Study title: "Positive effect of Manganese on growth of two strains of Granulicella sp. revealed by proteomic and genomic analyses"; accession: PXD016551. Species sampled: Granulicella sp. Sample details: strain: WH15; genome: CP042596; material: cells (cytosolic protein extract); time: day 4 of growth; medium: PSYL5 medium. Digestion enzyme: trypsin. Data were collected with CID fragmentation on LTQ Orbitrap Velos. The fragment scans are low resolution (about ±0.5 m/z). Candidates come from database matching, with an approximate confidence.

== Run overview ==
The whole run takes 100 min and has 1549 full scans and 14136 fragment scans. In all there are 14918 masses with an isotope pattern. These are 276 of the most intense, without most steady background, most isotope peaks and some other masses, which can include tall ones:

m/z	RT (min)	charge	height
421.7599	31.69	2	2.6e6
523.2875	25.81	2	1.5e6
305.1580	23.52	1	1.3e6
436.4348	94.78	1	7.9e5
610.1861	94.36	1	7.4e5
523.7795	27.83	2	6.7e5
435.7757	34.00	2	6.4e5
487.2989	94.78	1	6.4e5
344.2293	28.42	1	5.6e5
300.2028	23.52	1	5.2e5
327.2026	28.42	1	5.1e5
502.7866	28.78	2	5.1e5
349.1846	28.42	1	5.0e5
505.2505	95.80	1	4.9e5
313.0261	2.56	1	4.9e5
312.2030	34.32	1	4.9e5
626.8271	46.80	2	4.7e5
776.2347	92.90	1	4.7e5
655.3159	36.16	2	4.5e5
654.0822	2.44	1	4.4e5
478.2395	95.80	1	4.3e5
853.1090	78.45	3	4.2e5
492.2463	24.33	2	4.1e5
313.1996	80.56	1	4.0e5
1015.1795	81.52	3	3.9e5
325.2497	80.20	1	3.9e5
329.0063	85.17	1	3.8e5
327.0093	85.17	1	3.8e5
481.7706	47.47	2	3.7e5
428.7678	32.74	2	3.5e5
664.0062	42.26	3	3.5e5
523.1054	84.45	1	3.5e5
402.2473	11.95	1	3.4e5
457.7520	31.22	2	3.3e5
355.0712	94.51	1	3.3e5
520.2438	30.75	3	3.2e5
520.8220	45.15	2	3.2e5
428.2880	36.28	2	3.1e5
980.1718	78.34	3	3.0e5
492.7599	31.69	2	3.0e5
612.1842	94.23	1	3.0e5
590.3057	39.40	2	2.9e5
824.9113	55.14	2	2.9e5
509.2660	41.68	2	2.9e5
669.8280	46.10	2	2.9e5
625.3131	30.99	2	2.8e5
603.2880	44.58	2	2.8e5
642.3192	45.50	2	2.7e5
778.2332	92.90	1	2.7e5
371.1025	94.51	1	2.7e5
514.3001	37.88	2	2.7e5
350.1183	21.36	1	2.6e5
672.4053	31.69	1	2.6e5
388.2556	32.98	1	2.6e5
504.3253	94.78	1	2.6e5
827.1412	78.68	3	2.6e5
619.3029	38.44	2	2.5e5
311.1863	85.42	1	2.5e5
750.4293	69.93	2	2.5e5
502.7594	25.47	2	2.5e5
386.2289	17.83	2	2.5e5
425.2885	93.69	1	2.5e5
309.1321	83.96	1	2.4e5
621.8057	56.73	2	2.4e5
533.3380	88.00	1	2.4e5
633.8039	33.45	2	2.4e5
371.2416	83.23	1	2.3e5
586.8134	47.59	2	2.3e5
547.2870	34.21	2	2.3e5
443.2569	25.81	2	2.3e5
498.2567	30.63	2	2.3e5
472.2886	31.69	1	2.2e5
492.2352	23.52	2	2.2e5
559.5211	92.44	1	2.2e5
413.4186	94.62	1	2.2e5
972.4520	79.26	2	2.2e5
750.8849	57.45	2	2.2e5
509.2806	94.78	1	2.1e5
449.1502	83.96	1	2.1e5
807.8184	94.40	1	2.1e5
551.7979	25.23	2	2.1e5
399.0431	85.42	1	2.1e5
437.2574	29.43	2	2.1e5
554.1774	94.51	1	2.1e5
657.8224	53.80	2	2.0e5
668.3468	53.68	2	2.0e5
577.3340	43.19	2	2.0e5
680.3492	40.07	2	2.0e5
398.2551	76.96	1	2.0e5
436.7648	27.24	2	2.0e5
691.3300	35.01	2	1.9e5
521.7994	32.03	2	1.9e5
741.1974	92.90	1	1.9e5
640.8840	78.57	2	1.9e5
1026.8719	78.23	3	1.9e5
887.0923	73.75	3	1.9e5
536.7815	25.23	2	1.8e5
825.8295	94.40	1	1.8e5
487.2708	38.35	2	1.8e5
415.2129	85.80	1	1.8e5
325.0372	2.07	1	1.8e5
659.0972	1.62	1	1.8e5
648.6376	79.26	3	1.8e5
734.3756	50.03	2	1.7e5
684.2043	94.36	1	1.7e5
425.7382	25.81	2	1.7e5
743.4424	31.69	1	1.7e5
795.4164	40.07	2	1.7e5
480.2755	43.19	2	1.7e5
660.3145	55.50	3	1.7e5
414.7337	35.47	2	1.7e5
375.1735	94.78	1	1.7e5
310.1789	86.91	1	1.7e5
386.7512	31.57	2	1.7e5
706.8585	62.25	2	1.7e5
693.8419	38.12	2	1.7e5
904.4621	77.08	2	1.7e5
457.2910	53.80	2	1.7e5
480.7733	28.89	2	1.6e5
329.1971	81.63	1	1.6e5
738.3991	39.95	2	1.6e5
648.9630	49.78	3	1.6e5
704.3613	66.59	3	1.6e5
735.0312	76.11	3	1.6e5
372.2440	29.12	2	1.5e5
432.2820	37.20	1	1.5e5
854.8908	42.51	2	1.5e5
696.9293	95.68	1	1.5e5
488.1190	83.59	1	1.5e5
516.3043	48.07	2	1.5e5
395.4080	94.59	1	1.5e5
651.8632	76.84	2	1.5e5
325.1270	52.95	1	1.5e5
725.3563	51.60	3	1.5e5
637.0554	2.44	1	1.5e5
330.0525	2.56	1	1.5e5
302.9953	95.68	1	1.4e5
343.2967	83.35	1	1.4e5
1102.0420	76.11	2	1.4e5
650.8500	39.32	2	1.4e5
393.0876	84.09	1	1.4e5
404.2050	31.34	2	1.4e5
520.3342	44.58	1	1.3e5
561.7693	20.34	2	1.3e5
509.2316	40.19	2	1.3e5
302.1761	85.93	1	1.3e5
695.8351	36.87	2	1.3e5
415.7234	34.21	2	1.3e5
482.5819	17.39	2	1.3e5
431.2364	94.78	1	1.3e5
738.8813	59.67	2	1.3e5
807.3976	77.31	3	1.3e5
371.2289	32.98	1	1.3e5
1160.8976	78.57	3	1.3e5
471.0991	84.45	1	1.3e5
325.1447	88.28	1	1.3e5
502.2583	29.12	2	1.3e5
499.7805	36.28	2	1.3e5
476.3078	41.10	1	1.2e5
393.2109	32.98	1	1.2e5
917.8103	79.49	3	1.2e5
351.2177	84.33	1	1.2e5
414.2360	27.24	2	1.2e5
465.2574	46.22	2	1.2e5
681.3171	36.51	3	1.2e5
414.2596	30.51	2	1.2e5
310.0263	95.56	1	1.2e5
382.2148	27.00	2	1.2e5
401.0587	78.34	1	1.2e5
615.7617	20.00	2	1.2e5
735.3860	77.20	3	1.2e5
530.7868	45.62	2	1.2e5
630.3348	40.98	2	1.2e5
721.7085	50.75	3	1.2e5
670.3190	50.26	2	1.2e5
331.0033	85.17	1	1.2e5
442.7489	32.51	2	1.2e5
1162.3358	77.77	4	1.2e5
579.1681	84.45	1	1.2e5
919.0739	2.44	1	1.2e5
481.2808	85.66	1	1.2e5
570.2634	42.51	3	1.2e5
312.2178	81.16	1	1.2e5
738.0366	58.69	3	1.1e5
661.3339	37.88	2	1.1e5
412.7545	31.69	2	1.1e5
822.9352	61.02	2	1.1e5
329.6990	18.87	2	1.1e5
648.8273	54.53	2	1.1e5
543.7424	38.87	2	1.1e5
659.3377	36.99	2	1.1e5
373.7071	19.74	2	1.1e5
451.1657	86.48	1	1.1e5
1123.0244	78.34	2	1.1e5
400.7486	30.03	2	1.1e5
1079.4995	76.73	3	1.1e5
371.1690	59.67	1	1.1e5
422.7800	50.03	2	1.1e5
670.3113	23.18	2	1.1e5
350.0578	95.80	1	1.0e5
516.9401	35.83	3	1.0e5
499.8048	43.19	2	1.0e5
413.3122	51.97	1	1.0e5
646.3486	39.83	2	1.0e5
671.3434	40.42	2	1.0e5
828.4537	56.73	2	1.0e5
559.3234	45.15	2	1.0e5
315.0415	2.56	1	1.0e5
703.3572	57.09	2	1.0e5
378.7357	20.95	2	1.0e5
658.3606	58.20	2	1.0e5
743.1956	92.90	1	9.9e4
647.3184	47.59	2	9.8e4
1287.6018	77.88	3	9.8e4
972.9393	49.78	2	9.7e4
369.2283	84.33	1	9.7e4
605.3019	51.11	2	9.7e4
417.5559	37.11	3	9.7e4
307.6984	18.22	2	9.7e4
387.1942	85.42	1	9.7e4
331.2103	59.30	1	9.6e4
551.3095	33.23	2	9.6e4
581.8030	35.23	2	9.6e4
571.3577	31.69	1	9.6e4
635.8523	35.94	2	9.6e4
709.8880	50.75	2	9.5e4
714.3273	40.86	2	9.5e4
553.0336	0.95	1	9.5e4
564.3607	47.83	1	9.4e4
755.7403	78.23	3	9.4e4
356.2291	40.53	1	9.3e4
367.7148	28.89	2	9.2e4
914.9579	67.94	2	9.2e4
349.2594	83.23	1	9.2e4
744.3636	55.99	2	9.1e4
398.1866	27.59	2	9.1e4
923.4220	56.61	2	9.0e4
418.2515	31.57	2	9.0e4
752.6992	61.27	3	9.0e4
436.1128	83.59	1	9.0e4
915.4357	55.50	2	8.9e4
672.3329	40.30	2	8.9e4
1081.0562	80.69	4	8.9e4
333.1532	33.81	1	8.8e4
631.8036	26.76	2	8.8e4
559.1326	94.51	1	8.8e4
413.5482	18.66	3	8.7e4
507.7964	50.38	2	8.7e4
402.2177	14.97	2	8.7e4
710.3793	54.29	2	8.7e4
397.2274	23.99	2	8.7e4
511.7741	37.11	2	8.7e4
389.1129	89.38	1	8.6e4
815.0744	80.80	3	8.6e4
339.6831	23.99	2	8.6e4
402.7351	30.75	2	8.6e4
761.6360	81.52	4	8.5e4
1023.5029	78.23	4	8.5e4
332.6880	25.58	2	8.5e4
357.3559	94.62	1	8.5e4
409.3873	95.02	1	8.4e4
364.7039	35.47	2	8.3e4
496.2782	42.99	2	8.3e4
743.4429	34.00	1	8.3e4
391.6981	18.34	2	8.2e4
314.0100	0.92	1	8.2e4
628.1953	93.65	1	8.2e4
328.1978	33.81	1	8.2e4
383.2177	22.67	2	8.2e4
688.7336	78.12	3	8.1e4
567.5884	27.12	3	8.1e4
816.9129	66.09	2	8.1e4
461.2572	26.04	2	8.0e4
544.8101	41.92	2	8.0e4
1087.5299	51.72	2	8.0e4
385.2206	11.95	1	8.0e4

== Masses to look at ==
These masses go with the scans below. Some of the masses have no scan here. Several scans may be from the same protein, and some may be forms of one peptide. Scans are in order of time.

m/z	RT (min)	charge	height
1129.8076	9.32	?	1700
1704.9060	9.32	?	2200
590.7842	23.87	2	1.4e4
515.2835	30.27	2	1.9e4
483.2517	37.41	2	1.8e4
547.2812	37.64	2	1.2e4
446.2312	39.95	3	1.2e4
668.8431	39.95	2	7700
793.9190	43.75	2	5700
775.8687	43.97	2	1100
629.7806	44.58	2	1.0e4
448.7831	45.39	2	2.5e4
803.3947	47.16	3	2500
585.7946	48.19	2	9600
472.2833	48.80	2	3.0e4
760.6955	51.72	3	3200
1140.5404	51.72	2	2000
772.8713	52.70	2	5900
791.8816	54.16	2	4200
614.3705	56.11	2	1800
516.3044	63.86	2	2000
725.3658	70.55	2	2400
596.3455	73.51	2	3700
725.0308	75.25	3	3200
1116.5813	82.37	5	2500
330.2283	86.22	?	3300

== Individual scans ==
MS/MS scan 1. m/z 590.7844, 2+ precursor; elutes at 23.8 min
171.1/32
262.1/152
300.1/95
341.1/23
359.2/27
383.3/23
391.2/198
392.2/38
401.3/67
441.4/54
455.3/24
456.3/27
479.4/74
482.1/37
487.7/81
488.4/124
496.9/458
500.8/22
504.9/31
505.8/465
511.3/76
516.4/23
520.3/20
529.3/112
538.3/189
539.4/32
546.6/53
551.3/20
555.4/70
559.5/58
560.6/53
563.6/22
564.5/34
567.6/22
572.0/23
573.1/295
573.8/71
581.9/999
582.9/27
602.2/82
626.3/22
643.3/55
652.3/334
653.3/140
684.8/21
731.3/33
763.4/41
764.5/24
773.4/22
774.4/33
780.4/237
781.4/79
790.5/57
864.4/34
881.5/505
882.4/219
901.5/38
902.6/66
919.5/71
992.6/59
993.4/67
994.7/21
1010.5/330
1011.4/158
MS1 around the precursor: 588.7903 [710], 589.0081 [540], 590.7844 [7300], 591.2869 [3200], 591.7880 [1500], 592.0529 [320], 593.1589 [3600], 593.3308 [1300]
Explained peaks: y_2 (262.1), y_3 (391.2), y_4 (538.3), y_5 (652.3), y_6 (780.4), y_7 (881.5), y_8 (1010.5), y_8++ (505.8), b_2 (171.1), b_3 (300.1), b_4 (401.3), b_5 (529.3), b_6 (643.3), b_7 (790.5), b_8 (919.5), y_4-H2O (520.3), y_6-NH3 (763.4), y_7-NH3 (864.4), y_8-NH3 (993.4), y_8-H2O++ (496.9), b_4-H2O (383.3), b_5-H2O (511.3), b_6-NH3 (626.3), b_7-NH3 (773.4), precursor-H2O++ (581.9), y_3 isotope (392.2), y_4 isotope (539.4), y_5 isotope (653.3), y_6-NH3 isotope (764.5), y_6 isotope (781.4), y_7 isotope (882.4), y_8 isotope (1011.4)
Top candidate: AVETQNFESR
Chance of being right: 0.99

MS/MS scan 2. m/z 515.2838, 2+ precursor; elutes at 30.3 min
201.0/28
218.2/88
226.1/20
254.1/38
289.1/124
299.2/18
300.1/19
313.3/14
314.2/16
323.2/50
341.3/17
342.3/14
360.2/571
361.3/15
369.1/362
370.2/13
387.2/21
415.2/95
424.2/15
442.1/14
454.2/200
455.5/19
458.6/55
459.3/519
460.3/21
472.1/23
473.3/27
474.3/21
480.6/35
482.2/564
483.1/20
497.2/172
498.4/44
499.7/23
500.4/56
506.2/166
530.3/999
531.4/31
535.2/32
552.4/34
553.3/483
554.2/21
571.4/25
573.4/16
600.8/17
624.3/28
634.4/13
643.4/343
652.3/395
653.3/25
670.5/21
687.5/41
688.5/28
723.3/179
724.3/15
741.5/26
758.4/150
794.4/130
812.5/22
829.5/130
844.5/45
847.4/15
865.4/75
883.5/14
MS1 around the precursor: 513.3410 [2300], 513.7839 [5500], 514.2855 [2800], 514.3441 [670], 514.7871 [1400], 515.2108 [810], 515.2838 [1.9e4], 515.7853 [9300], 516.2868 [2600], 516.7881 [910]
Explained peaks: y_2 (218.2), y_3 (289.1), y_4 (360.2), y_5 (459.3), y_6 (530.3), y_7 (643.4), y_8 (758.4), y_9 (829.5), y_9++ (415.2), b_2 (201.0), b_4 (387.2), b_6 (571.4), b_7 (670.5), b_3-H2O (254.1), b_4-H2O (369.1), b_5-H2O (482.2), b_6-H2O (553.3), b_7-H2O (652.3), b_8-H2O (723.3), b_9-H2O (794.4), b_10-H2O (865.4), precursor-H2O++ (506.2), y_4 isotope (361.3), b_4-H2O isotope (370.2), y_5 isotope (460.3), b_5-H2O isotope (483.1), y_6 isotope (531.4), b_6-H2O isotope (554.2), b_7-H2O isotope (653.3), b_8-H2O isotope (724.3)
Top candidate: EAADLAVAAAK
Chance of being right: 0.99

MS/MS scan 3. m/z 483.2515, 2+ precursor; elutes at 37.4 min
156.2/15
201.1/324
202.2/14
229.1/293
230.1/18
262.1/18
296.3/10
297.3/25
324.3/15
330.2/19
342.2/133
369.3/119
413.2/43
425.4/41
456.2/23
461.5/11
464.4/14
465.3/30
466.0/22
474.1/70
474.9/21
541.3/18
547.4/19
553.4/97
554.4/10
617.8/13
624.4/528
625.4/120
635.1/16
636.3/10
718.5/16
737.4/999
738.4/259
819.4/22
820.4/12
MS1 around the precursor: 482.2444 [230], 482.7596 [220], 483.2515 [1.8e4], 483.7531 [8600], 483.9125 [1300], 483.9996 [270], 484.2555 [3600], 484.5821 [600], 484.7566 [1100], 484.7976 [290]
Explained peaks: y_2 (262.1), y_3 (425.4), y_4 (553.4), y_5 (624.4), y_6 (737.4), y_6++ (369.3), b_2 (229.1), b_3 (342.2), b_4 (413.2), b_5 (541.3), b_7 (819.4), a_2 (201.1), y_4 isotope (554.4), y_5 isotope (625.4), y_6 isotope (738.4), b_7 isotope (820.4)
Top candidate: DIIAQYDK
Chance of being right: 0.99

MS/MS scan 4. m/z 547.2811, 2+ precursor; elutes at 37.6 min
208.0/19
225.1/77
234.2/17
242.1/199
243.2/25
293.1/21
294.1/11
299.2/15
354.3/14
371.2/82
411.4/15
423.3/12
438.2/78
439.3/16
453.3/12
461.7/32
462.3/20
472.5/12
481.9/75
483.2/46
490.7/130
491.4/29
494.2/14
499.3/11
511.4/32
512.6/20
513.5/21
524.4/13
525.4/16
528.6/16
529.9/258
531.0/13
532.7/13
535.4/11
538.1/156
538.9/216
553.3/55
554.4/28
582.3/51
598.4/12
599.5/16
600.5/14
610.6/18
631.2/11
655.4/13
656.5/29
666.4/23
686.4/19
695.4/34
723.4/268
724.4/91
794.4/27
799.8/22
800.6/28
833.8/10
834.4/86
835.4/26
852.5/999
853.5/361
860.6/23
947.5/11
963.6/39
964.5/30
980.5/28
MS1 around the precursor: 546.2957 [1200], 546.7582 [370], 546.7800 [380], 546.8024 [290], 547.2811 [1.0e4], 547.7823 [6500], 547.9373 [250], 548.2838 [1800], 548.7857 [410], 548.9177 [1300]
Explained peaks: y_4 (438.2), y_5 (553.3), y_6 (666.4), y_7 (723.4), y_8 (852.5), y_9 (980.5), y_9++ (490.7), b_2 (242.1), b_3 (371.2), b_6 (656.5), y_8-H2O (834.4), y_9-NH3 (963.6), b_2-NH3 (225.1), b_7-H2O (695.4), precursor-H2O++ (538.1), y_4 isotope (439.3), y_7 isotope (724.4), y_8 isotope (853.5), y_9-NH3 isotope (964.5)
Top candidate: LQEGIDGFSK
Chance of being right: 0.99

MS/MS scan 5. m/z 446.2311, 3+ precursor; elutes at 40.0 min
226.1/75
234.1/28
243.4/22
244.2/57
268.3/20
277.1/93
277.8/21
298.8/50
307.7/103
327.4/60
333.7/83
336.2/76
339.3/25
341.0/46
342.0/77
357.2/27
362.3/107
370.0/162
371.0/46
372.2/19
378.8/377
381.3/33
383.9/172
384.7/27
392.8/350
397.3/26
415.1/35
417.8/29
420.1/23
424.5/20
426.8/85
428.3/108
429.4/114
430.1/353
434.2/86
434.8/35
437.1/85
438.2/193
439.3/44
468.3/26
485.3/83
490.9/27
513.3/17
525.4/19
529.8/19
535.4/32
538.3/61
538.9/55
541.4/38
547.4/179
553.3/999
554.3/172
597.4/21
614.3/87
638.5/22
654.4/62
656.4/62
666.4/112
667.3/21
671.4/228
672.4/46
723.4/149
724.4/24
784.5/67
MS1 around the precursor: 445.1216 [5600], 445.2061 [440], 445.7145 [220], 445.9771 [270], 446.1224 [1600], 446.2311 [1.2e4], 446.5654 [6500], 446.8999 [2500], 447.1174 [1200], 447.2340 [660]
Relative to scan 4, this peptide measures about 243.12 Da heavier. The peaks in common include scan 4's y_4, y_5, y_6, y_7 and y_9++. Shifted by that mass: that scan's b_2 to 485.3 (b_4 here), b_3 to 614.3 (b_5 here).
Explained peaks: y_2 (234.1), y_3 (381.3), y_4 (438.2), y_5 (553.3), y_5++ (277.1), y_6 (666.4), y_6++ (333.7), y_7 (723.4), y_7++ (362.3), y_8++ (426.8), y_9++ (490.9), y_10++ (547.4), b_2 (244.2), b_3 (357.2), b_4 (485.3), b_5 (614.3), b_5++ (307.7), b_6 (671.4), b_6++ (336.2), b_7 (784.5), b_7++ (392.8), b_2-H2O (226.1), b_7-H2O++ (383.9), y_4 isotope (439.3), y_5 isotope (554.3), y_6 isotope (667.3), b_6 isotope (672.4), y_7 isotope (724.4)
Top candidate: DKLQEGIDGFSK
Chance of being right: 0.99

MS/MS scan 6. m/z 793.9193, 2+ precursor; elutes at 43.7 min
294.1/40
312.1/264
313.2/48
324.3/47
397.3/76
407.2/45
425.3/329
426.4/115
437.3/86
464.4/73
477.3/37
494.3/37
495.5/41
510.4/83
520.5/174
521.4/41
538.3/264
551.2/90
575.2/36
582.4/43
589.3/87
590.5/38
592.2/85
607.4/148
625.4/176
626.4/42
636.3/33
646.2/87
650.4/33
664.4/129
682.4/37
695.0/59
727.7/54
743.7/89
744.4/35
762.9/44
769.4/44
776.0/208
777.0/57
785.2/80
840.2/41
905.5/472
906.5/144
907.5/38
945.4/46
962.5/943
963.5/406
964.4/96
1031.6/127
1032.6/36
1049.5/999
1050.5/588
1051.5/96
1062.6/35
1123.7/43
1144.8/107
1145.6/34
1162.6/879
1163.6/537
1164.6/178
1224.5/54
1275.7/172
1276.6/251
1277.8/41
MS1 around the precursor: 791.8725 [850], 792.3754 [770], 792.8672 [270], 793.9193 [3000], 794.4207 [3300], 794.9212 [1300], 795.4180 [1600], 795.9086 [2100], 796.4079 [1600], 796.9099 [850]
Explained peaks: y_4 (464.4), y_5 (592.2), y_8 (905.5), y_9 (962.5), y_10 (1049.5), y_11 (1162.6), y_12 (1275.7), y_13++ (695.0), b_3 (312.1), b_4 (425.3), b_5 (538.3), b_6 (625.4), b_7 (682.4), b_11 (1123.7), b_12 (1224.5), y_5-NH3 (575.2), y_9-NH3 (945.4), b_3-H2O (294.1), b_4-H2O (407.2), b_5-H2O (520.5), b_6-H2O (607.4), b_7-H2O (664.4), a_4 (397.3), a_5 (510.4), b_4 isotope (426.4), b_5-H2O isotope (521.4), b_6 isotope (626.4), y_8 isotope (906.5), y_9 isotope (963.5), y_10 isotope (1050.5), y_11 isotope (1163.6)
Top candidate: TPLIISGPTDQTTDK
Chance of being right: 0.99

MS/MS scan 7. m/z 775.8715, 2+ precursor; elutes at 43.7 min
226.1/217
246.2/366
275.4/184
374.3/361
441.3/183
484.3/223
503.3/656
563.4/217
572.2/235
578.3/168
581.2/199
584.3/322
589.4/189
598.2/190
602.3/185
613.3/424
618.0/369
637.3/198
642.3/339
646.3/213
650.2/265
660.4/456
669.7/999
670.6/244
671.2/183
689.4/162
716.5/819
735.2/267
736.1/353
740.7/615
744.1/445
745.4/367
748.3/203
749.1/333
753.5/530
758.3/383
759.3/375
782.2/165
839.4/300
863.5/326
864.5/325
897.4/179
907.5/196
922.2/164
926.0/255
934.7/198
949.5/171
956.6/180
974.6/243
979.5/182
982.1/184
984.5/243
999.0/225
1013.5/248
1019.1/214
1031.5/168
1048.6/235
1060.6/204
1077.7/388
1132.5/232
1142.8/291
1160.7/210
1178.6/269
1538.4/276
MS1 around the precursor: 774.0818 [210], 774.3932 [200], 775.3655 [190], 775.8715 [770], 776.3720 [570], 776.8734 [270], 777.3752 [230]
Explained peaks: y_2 (246.2), y_3 (374.3), y_4 (503.3), y_5 (602.3), y_6 (716.5), y_7 (863.5), y_9 (1077.7), y_11++ (669.7), b_6 (589.4), b_9 (949.5), b_10 (1048.6), y_9-NH3 (1060.6), b_10-NH3 (1031.5), b_11-NH3 (1160.7)
Top candidate: GGVIM[+15.9949]DVM[+15.9949]NVEQAR
Chance of being right: 0.99

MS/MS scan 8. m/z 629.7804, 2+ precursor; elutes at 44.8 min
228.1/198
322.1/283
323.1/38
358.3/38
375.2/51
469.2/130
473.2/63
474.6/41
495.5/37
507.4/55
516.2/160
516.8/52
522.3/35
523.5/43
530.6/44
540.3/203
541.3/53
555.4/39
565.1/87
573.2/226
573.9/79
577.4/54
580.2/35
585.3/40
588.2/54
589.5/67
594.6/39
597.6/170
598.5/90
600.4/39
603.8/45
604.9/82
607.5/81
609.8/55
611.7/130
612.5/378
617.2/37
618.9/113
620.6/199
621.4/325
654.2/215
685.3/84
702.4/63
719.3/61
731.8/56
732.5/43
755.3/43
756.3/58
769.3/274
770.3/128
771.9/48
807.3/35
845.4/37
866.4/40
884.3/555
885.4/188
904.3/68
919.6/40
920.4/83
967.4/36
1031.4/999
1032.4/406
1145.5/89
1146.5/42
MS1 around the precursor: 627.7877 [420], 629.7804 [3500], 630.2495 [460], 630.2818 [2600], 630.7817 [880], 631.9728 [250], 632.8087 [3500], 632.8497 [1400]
Explained peaks: y_2 (322.1), y_3 (469.2), y_4 (540.3), y_5 (654.2), y_6 (769.3), y_7 (884.3), y_8 (1031.4), y_8++ (516.2), y_9 (1145.5), y_9++ (573.2), b_2 (228.1), b_3 (375.2), b_6 (719.3), b_4-NH3 (473.2), b_5-NH3 (588.2), b_8-NH3 (920.4), precursor-H2O++ (620.6), y_4 isotope (541.3), y_6 isotope (770.3), y_7 isotope (885.4), y_8 isotope (1032.4), y_9 isotope (1146.5)
Top candidate: INFDDNAM[+15.9949]FR
Chance of being right: 0.99

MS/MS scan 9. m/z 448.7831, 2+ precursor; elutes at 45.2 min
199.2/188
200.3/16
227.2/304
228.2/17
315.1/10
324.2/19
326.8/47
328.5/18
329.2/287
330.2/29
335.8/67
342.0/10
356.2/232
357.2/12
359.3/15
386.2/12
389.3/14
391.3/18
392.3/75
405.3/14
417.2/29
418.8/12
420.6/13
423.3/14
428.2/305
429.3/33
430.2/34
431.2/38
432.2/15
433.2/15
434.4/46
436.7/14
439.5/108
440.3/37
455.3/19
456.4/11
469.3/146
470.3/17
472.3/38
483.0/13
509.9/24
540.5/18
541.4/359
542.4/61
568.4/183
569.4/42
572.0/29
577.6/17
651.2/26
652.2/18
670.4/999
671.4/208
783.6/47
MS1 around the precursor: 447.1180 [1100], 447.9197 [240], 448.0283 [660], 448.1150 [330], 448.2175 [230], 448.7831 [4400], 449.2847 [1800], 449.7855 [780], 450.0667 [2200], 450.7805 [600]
Explained peaks: none
Top candidate: unassigned

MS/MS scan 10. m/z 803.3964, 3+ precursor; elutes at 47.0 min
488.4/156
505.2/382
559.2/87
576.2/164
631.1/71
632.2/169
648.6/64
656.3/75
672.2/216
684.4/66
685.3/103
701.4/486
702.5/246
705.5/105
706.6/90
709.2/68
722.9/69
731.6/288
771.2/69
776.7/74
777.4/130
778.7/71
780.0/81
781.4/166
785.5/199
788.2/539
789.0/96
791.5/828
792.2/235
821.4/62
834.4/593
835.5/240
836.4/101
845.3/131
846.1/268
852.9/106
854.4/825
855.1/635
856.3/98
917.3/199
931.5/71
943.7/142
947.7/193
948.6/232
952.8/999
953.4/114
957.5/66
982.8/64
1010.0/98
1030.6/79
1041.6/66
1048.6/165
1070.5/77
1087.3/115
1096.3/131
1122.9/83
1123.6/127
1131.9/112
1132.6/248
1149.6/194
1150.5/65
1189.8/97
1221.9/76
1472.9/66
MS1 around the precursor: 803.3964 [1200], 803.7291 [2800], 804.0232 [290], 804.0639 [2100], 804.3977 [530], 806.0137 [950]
Explained peaks: y_6 (576.2), y_7 (705.5), y_8 (834.4), y_9 (947.7), y_10 (1048.6), y_11 (1149.6), y_15++ (777.4), y_17++ (854.4), b_6 (701.4), b_10 (1041.6), b_14++ (731.6), b_15++ (788.2), b_16++ (852.9), b_17++ (917.3), b_19++ (1010.0), b_21++ (1096.3), y_10-H2O (1030.6), b_7-NH3 (781.4), b_4-NH3 or y_5-NH3 (488.4), y_5 or b_4 (505.2), b_18-H2O++ or y_19-H2O++ (943.7), y_19++ or b_18++ (952.8), b_22++ or y_22-H2O++ (1131.9), b_6 isotope (702.5), y_8 isotope (835.5), y_11 isotope (1150.5)
Top candidate: KYNVPVPGGEM[+15.9949]ATTLEQ[+0.9840]ADTAAK
Chance of being right: 0.98

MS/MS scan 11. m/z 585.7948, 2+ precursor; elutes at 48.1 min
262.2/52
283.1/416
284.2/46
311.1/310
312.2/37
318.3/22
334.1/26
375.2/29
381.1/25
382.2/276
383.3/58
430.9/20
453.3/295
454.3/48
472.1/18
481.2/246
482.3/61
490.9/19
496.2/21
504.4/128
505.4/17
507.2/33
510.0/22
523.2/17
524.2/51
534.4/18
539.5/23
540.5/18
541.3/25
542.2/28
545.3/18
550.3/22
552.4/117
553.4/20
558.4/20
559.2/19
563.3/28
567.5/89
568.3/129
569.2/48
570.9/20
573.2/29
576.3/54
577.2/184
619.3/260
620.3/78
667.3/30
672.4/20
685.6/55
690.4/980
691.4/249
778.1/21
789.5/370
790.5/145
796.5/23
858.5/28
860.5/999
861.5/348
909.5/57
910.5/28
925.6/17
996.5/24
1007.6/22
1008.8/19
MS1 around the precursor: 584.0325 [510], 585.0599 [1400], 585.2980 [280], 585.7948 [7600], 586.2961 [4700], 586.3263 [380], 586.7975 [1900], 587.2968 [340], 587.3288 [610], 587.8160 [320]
Explained peaks: y_2 (262.2), y_3 (375.2), y_4 (504.4), y_5 (619.3), y_6 (690.4), y_7 (789.5), y_8 (860.5), y_8++ (430.9), y_9 (1007.6), b_2 (311.1), b_3 (382.2), b_4 (481.2), b_5 (552.4), b_6 (667.3), b_7 (796.5), b_8 (909.5), b_9 (996.5), y_6-H2O (672.4), a_2 (283.1), a_4 (453.3), b_3 isotope (383.3), b_4 isotope (482.3), y_4 isotope (505.4), b_5 isotope (553.4), y_5 isotope (620.3), y_6 isotope (691.4), y_7 isotope (790.5), y_8 isotope (861.5), b_8 isotope (910.5)
Top candidate: YFAVADEISR
Chance of being right: 0.99

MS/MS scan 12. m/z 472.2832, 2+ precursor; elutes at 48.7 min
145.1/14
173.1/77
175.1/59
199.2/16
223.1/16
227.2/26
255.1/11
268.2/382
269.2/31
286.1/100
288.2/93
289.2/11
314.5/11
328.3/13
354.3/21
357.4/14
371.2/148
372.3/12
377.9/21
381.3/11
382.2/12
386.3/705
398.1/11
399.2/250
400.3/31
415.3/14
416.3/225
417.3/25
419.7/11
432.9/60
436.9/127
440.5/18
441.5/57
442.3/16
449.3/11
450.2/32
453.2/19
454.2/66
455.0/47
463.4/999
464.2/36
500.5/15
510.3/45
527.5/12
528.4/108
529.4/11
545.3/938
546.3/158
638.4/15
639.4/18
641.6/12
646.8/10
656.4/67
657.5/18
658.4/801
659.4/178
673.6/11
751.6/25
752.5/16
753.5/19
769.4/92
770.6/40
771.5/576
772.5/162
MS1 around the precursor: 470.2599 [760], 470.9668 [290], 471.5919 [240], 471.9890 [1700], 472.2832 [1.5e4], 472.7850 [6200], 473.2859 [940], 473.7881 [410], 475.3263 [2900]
Explained peaks: y_1 (175.1), y_2 (288.2), y_3 (416.3), y_4 (545.3), y_5 (658.4), y_6 (771.5), y_6++ (386.3), y_7++ (436.9), b_2 (173.1), b_3 (286.1), b_4 (399.2), b_5 (528.4), b_6 (656.4), b_7 (769.4), b_3-H2O (268.2), b_5-H2O (510.3), precursor-H2O++ (463.4), b_4 isotope (400.3), y_3 isotope (417.3), b_5 isotope (529.4), y_4 isotope (546.3), b_6 isotope (657.5), y_5 isotope (659.4), b_7 isotope (770.6), y_6 isotope (772.5)
Top candidate: ATLLEQLR
Chance of being right: 0.99

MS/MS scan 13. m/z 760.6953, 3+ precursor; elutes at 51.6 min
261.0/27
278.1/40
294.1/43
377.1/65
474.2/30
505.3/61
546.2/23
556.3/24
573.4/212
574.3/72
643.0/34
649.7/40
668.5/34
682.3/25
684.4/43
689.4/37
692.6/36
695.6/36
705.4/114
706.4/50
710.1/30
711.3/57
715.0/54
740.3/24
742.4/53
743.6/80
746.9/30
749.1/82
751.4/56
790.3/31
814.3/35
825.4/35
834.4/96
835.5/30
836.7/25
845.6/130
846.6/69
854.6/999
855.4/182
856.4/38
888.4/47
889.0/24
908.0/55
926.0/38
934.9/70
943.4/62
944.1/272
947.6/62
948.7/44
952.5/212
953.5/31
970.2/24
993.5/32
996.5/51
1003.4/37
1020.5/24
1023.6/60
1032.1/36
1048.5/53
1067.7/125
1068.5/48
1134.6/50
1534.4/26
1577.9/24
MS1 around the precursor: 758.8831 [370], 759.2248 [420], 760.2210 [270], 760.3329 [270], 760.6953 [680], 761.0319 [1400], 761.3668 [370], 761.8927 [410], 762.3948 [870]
Relative to scan 10, the neutral mass is about 128.10 Da lighter. Shared peaks include scan 10's y_7, y_8, y_9, y_10 and y_17++. Shifted by that mass, divided by the ion's charge: that scan's b_6 to 573.4 (b_5 here), b_21++ to 1032.1 (b_20++ here).
Explained peaks: y_5 (505.3), y_7 (705.4), y_8 (834.4), y_9 (947.6), y_10 (1048.5), y_13++ (684.4), y_14++ (749.1), y_17++ (854.6), y_19++ (952.5), b_2 (278.1), b_3 (377.1), b_4 (474.2), b_5 (573.4), b_17++ (888.4), b_19++ (996.5), b_20++ (1032.1), b_21++ (1067.7), y_17-H2O++ (845.6), b_5-NH3 (556.3), b_14-H2O++ (715.0), b_5 isotope (574.3), y_7 isotope (706.4), y_8 isotope (835.5), y_9 isotope (948.7)
Top candidate: YNVPVPGGEM[+15.9949]ATTLEQ[+0.9840]ADTAAK
Chance of being right: 0.95

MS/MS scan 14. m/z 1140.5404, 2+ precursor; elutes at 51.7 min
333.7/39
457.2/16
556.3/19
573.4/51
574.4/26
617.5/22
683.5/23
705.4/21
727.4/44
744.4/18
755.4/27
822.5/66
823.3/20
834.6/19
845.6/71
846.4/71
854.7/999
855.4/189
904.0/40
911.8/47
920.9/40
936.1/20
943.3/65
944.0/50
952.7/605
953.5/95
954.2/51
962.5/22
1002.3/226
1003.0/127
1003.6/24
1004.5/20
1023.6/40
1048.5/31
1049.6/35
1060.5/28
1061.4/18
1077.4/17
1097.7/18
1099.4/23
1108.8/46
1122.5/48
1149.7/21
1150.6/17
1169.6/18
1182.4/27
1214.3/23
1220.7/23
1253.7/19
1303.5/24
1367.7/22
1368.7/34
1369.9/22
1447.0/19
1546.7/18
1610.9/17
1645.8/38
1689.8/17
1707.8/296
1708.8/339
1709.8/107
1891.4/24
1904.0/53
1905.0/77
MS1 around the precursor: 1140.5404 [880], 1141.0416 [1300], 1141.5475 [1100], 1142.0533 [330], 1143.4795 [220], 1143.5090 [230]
Same neutral mass as scan 13, at another charge and at about the same time. Shared peaks include that scan's b_5, y_7, y_8, y_10, y_17++ and y_19++.
Explained peaks: y_7 (705.4), y_8 (834.6), y_10 (1048.5), y_11 (1149.7), y_12 (1220.7), y_13 (1367.7), y_17 (1707.8), y_17++ (854.7), y_18++ (904.0), y_19 (1904.0), y_19++ (952.7), y_20++ (1002.3), b_5 (573.4), b_7 (727.4), b_10 (1060.5), b_4-NH3 (457.2), b_5-NH3 (556.3), b_5 isotope (574.4), b_10 isotope (1061.4), y_11 isotope (1150.6), y_17 isotope (1708.8), y_19 isotope (1905.0)
Top candidate: YNVPVPGGEM[+15.9949]ATTLEQ[+0.9840]ADTAAK
Chance of being right: 0.90

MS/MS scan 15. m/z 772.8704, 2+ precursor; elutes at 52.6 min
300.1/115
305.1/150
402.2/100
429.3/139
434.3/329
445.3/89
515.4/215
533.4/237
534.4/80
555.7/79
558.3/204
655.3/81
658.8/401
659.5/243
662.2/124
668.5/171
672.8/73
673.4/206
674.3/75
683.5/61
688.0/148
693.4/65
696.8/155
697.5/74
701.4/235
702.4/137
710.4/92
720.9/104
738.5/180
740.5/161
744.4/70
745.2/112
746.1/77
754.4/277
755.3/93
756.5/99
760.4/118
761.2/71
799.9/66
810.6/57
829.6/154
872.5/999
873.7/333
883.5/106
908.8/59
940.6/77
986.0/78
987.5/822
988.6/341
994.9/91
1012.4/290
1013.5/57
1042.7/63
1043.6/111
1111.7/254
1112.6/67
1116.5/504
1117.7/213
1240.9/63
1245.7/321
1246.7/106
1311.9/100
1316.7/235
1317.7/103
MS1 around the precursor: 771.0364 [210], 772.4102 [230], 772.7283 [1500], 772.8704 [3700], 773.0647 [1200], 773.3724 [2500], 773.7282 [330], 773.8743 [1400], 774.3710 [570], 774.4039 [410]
Explained peaks: y_3 (305.1), y_4 (434.3), y_5 (533.4), y_8 (872.5), y_9 (987.5), y_10 (1116.5), y_11 (1245.7), y_12 (1316.7), y_12++ (658.8), b_3 (300.1), b_4 (429.3), b_5 (558.3), b_6 (673.4), b_8 (883.5), b_9 (1012.4), b_10 (1111.7), b_6-H2O (655.3), y_5 isotope (534.4), b_6 isotope (674.3), y_8 isotope (873.7), y_9 isotope (988.6), b_9 isotope (1013.5), b_10 isotope (1112.6), y_10 isotope (1117.7), y_11 isotope (1246.7), y_12 isotope (1317.7)
Top candidate: DLAEEDPLEVEASK
Chance of being right: 0.99

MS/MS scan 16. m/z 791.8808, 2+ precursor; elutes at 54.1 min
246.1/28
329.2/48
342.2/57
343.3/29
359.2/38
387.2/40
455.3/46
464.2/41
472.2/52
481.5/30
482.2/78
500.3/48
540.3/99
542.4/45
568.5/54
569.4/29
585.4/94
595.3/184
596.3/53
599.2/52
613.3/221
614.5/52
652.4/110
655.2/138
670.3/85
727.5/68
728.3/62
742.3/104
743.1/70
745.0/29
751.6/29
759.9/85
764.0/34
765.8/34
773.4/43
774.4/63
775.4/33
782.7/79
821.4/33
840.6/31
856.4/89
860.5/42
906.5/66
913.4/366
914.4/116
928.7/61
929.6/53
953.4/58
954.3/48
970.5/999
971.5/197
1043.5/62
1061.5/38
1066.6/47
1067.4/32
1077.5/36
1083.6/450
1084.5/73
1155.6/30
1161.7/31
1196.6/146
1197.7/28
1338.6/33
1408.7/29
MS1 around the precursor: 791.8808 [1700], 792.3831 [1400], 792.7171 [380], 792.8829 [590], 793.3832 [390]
Explained peaks: y_4 (540.3), y_5 (655.2), y_6 (742.3), y_7 (856.4), y_8 (913.4), y_9 (970.5), y_10 (1083.6), y_10++ (542.4), y_11 (1196.6), b_4 (387.2), b_5 (500.3), b_6 (613.3), b_7 (670.3), b_8 (727.5), b_10 (928.7), b_11 (1043.5), b_14 (1408.7), y_9-NH3 (953.4), b_5-H2O (482.2), b_6-H2O (595.3), b_7-H2O (652.4), a_4 (359.2), a_6 (585.4), b_6 isotope (614.5), y_8 isotope (914.4), y_9 isotope (971.5), y_10 isotope (1084.5), y_11 isotope (1197.7)
Top candidate: GTDILLGGNSDFM[+15.9949]AR
Chance of being right: 0.99

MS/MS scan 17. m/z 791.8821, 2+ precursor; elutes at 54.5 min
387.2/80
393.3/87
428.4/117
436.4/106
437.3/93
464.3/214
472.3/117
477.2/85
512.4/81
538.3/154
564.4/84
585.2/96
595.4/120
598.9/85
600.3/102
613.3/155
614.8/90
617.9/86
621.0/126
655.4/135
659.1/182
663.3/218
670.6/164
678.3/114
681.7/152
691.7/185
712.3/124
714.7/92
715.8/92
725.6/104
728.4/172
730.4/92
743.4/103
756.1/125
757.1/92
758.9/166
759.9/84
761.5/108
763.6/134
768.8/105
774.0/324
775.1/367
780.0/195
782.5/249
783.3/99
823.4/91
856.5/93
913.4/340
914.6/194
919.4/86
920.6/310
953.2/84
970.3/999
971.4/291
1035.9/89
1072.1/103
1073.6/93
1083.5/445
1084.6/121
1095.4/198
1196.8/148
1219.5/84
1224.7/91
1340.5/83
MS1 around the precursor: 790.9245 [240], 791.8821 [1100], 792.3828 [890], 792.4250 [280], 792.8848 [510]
Same precursor as scan 16 and at about the same time. Recurring here: scan 16's b_6, b_7, y_5, y_7, y_8, y_9, y_10 and y_11.
Explained peaks: y_3 (393.3), y_5 (655.4), y_7 (856.5), y_8 (913.4), y_9 (970.3), y_10 (1083.5), y_11 (1196.8), y_11++ (598.9), y_14++ (763.6), b_4 (387.2), b_6 (613.3), b_7 (670.6), b_6-H2O (595.4), b_9-H2O (823.4), a_5 (472.3), y_9 isotope (971.4), y_10 isotope (1084.6)
Top candidate: GTDILLGGNSDFM[+15.9949]AR
Chance of being right: 0.99

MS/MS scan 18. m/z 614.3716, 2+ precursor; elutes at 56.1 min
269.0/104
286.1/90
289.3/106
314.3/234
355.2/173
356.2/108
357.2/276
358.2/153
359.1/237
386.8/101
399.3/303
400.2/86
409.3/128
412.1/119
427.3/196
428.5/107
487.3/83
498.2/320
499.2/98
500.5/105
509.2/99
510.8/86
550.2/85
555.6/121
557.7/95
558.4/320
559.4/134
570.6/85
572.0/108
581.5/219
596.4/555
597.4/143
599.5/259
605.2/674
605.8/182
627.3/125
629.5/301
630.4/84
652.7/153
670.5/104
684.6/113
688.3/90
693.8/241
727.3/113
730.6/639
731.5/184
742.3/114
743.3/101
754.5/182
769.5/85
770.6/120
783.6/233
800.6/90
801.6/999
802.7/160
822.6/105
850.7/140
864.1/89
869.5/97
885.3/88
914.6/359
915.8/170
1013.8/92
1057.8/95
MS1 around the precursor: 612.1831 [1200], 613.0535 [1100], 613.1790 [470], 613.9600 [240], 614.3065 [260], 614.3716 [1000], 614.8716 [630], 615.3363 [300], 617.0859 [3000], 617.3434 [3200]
Explained peaks: y_3 (289.3), y_6 (558.4), y_7 (629.5), y_8 (730.6), y_9 (801.6), y_10 (914.6), y_11 (1013.8), b_3 (314.3), b_4 (427.3), b_6 (599.5), b_7 (670.5), b_8 (769.5), y_9-H2O (783.6), b_4-H2O (409.3), b_6-H2O (581.5), precursor-H2O++ (605.2), y_6 isotope (559.4), y_7 isotope (630.4), y_8 isotope (731.5), y_9 isotope (802.7)
Top candidate: VDVLATAVVAAAK
Chance of being right: 0.99

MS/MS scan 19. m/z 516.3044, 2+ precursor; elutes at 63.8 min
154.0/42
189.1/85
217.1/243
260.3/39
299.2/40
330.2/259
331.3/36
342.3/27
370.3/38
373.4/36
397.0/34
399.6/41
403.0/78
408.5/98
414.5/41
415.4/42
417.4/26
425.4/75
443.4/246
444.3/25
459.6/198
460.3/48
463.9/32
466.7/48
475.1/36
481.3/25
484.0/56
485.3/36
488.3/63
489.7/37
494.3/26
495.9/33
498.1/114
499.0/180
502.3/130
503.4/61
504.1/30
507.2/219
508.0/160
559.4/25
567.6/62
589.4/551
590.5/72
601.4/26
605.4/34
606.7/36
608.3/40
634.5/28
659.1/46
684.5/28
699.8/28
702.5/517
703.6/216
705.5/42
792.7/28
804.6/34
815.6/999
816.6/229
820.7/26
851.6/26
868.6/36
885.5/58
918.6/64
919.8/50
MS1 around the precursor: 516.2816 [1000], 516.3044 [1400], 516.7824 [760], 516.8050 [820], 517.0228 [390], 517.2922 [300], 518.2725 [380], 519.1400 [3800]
Explained peaks: y_2 (260.3), y_3 (373.4), y_4 (502.3), y_5 (589.4), y_6 (702.5), y_7 (815.6), y_7++ (408.5), b_2 (217.1), b_3 (330.2), b_4 (443.4), b_8 (885.5), y_4-NH3 (485.3), y_6-H2O (684.5), a_2 (189.1), precursor-H2O++ (507.2), b_4 isotope (444.3), y_5 isotope (590.5), y_6 isotope (703.6), y_7 isotope (816.6)
Top candidate: SELLSEILK
Chance of being right: 0.99

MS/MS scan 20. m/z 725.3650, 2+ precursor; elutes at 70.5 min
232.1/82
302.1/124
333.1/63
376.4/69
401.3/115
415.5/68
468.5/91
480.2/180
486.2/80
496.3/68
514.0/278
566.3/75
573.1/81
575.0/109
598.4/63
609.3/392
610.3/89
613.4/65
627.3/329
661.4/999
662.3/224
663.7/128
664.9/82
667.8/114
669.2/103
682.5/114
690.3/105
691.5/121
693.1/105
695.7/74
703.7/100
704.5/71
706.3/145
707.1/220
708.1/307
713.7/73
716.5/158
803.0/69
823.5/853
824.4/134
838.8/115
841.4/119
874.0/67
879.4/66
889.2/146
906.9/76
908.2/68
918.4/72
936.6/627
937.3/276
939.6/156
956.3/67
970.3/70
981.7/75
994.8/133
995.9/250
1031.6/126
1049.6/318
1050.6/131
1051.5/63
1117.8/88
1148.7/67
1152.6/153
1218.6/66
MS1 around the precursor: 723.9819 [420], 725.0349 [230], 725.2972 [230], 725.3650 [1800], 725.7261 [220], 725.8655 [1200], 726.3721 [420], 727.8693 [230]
Explained peaks: y_2 (232.1), y_3 (333.1), y_4 (480.2), y_5 (609.3), y_7 (823.5), y_8 (936.6), y_9 (1049.6), y_10 (1148.7), y_10++ (575.0), y_12++ (667.8), b_3 (302.1), b_4 (401.3), b_5 (514.0), b_6 (627.3), b_8 (841.4), b_10 (1117.8), b_11 (1218.6), y_6-H2O (706.3), y_8-H2O (918.4), y_9-H2O (1031.6), b_5-H2O (496.3), a_5 (486.2), precursor-H2O++ (716.5), y_5 isotope (610.3), y_7 isotope (824.4), y_9 isotope (1050.6)
Top candidate: DGEVIIVDEFTGR
Chance of being right: 0.99

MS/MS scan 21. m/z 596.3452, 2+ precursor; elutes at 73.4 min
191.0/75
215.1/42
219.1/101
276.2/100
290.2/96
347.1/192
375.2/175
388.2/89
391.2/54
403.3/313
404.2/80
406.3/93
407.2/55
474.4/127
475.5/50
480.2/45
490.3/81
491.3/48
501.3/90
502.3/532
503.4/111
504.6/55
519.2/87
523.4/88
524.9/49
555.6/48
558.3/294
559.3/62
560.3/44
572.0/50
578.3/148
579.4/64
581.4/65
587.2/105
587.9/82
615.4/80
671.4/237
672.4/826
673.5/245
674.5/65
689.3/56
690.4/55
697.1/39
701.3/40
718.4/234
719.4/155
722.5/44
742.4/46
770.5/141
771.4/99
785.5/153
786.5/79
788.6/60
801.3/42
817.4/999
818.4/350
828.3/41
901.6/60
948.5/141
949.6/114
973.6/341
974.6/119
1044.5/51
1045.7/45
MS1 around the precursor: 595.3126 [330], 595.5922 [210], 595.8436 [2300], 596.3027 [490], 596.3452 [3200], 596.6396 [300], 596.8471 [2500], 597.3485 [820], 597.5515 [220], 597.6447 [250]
Explained peaks: y_2 (290.2), y_3 (403.3), y_4 (502.3), y_5 (615.4), y_6 (672.4), y_7 (785.5), y_8 (948.5), b_3 (406.3), b_4 (519.2), b_6 (689.3), b_8 (901.6), y_9-NH3 (1044.5), b_3-H2O (388.2), b_4-H2O (501.3), b_5-H2O (558.3), b_6-H2O (671.4), b_7-H2O (770.5), a_2 (215.1), y_3 isotope (404.2), y_4 isotope (503.4), y_6 isotope (673.5), y_7 isotope (786.5)
Top candidate: ELYLGIVLDR at M+1
Chance of being right: 0.75
Alternatives: ELYLGLVLDR at M+1, probability 0.20
These differ only by I and L, which have the same mass.

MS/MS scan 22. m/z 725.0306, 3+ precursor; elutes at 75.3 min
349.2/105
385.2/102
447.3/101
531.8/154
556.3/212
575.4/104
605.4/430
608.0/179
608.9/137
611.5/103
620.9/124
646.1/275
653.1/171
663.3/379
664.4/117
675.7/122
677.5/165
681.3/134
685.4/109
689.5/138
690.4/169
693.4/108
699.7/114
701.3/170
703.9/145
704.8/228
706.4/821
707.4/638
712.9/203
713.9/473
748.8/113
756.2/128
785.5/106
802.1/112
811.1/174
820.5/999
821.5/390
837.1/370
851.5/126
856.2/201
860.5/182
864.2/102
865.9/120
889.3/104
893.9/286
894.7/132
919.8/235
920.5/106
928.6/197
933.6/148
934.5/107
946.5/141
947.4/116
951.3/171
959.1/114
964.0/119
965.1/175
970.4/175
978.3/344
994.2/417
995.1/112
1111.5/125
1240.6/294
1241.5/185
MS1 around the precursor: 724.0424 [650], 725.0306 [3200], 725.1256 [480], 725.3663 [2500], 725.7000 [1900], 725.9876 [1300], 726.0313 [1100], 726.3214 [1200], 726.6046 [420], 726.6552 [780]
Explained peaks: none
Top candidate: unassigned

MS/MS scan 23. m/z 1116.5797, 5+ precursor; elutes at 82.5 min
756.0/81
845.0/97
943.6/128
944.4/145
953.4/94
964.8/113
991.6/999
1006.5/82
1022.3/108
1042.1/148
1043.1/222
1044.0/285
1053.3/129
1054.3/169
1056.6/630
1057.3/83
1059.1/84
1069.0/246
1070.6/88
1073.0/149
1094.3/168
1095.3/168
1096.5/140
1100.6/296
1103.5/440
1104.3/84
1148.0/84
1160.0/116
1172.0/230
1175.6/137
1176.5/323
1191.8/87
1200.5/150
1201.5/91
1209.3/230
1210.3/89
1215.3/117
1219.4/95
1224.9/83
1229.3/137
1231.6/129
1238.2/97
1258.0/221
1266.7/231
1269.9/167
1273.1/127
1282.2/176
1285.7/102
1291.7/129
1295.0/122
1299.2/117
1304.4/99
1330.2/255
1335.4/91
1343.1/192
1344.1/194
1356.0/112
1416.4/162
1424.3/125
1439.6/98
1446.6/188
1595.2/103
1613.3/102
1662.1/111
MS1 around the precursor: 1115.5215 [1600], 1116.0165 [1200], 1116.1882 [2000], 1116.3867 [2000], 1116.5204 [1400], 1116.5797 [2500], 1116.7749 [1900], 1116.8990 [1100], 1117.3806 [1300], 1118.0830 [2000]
Explained peaks: none
Top candidate: none found

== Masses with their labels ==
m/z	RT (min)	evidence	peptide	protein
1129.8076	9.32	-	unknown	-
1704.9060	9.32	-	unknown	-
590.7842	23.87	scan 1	AVETQNFESR	secA
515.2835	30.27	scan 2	EAADLAVAAAK	sucC
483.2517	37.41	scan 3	DIIAQYDK	tal
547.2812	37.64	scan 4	LQEGIDGFSK	tal
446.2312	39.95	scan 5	DKLQEGIDGFSK	tal
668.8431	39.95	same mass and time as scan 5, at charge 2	DKLQEGIDGFSK	tal
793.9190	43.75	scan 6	TPLIISGPTDQTTDK	secA
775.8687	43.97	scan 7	GGVIM[+15.9949]DVM[+15.9949]NVEQAR	pyridoxal 5'-phosphate synthase (glutamine hydrolyzing) (A0A7W7ZGG9)
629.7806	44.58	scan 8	INFDDNAM[+15.9949]FR	sucC
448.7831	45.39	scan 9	unknown	-
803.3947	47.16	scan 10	KYNVPVPGGEM[+15.9949]ATTLEQ[+0.9840]ADTAAK	a variant or close relative of sucC
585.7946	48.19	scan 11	YFAVADEISR	a variant or close relative of secA
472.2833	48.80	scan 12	ATLLEQLR	a variant or close relative of tal
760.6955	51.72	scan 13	YNVPVPGGEM[+15.9949]ATTLEQ[+0.9840]ADTAAK	a variant or close relative of sucC
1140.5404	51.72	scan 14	YNVPVPGGEM[+15.9949]ATTLEQ[+0.9840]ADTAAK	a variant or close relative of sucC
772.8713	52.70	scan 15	DLAEEDPLEVEASK	sucC
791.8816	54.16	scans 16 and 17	GTDILLGGNSDFM[+15.9949]AR	secA
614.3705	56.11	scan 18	VDVLATAVVAAAK	sucC
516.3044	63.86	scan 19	SELLSEILK	secA
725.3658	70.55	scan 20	DGEVIIVDEFTGR	secA
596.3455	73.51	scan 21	ELYLGIVLDR at M+1 (I or L uncertain)	sucC
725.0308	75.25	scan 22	unknown	-
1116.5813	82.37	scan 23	unknown	-
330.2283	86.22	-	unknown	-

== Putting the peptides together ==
- Scans 1, 6, 11, 16, 17, 19 and 20: 6 peptides of Protein translocase subunit SecA (secA, A0A4Q0T680, Granulicella sibirica) or of its close relatives.
- Scans 2, 8, 10, 13, 14, 15, 18 and 21: 7 peptides of Succinate--CoA ligase [ADP-forming] subunit beta (sucC, A0A7W8E4U5, Granulicella aggregans) or of its close relatives.
- Scans 3, 4, 5 and 12: 4 peptides of Transaldolase (tal, A0A7W7ZBS0, Granulicella aggregans) or of its close relatives.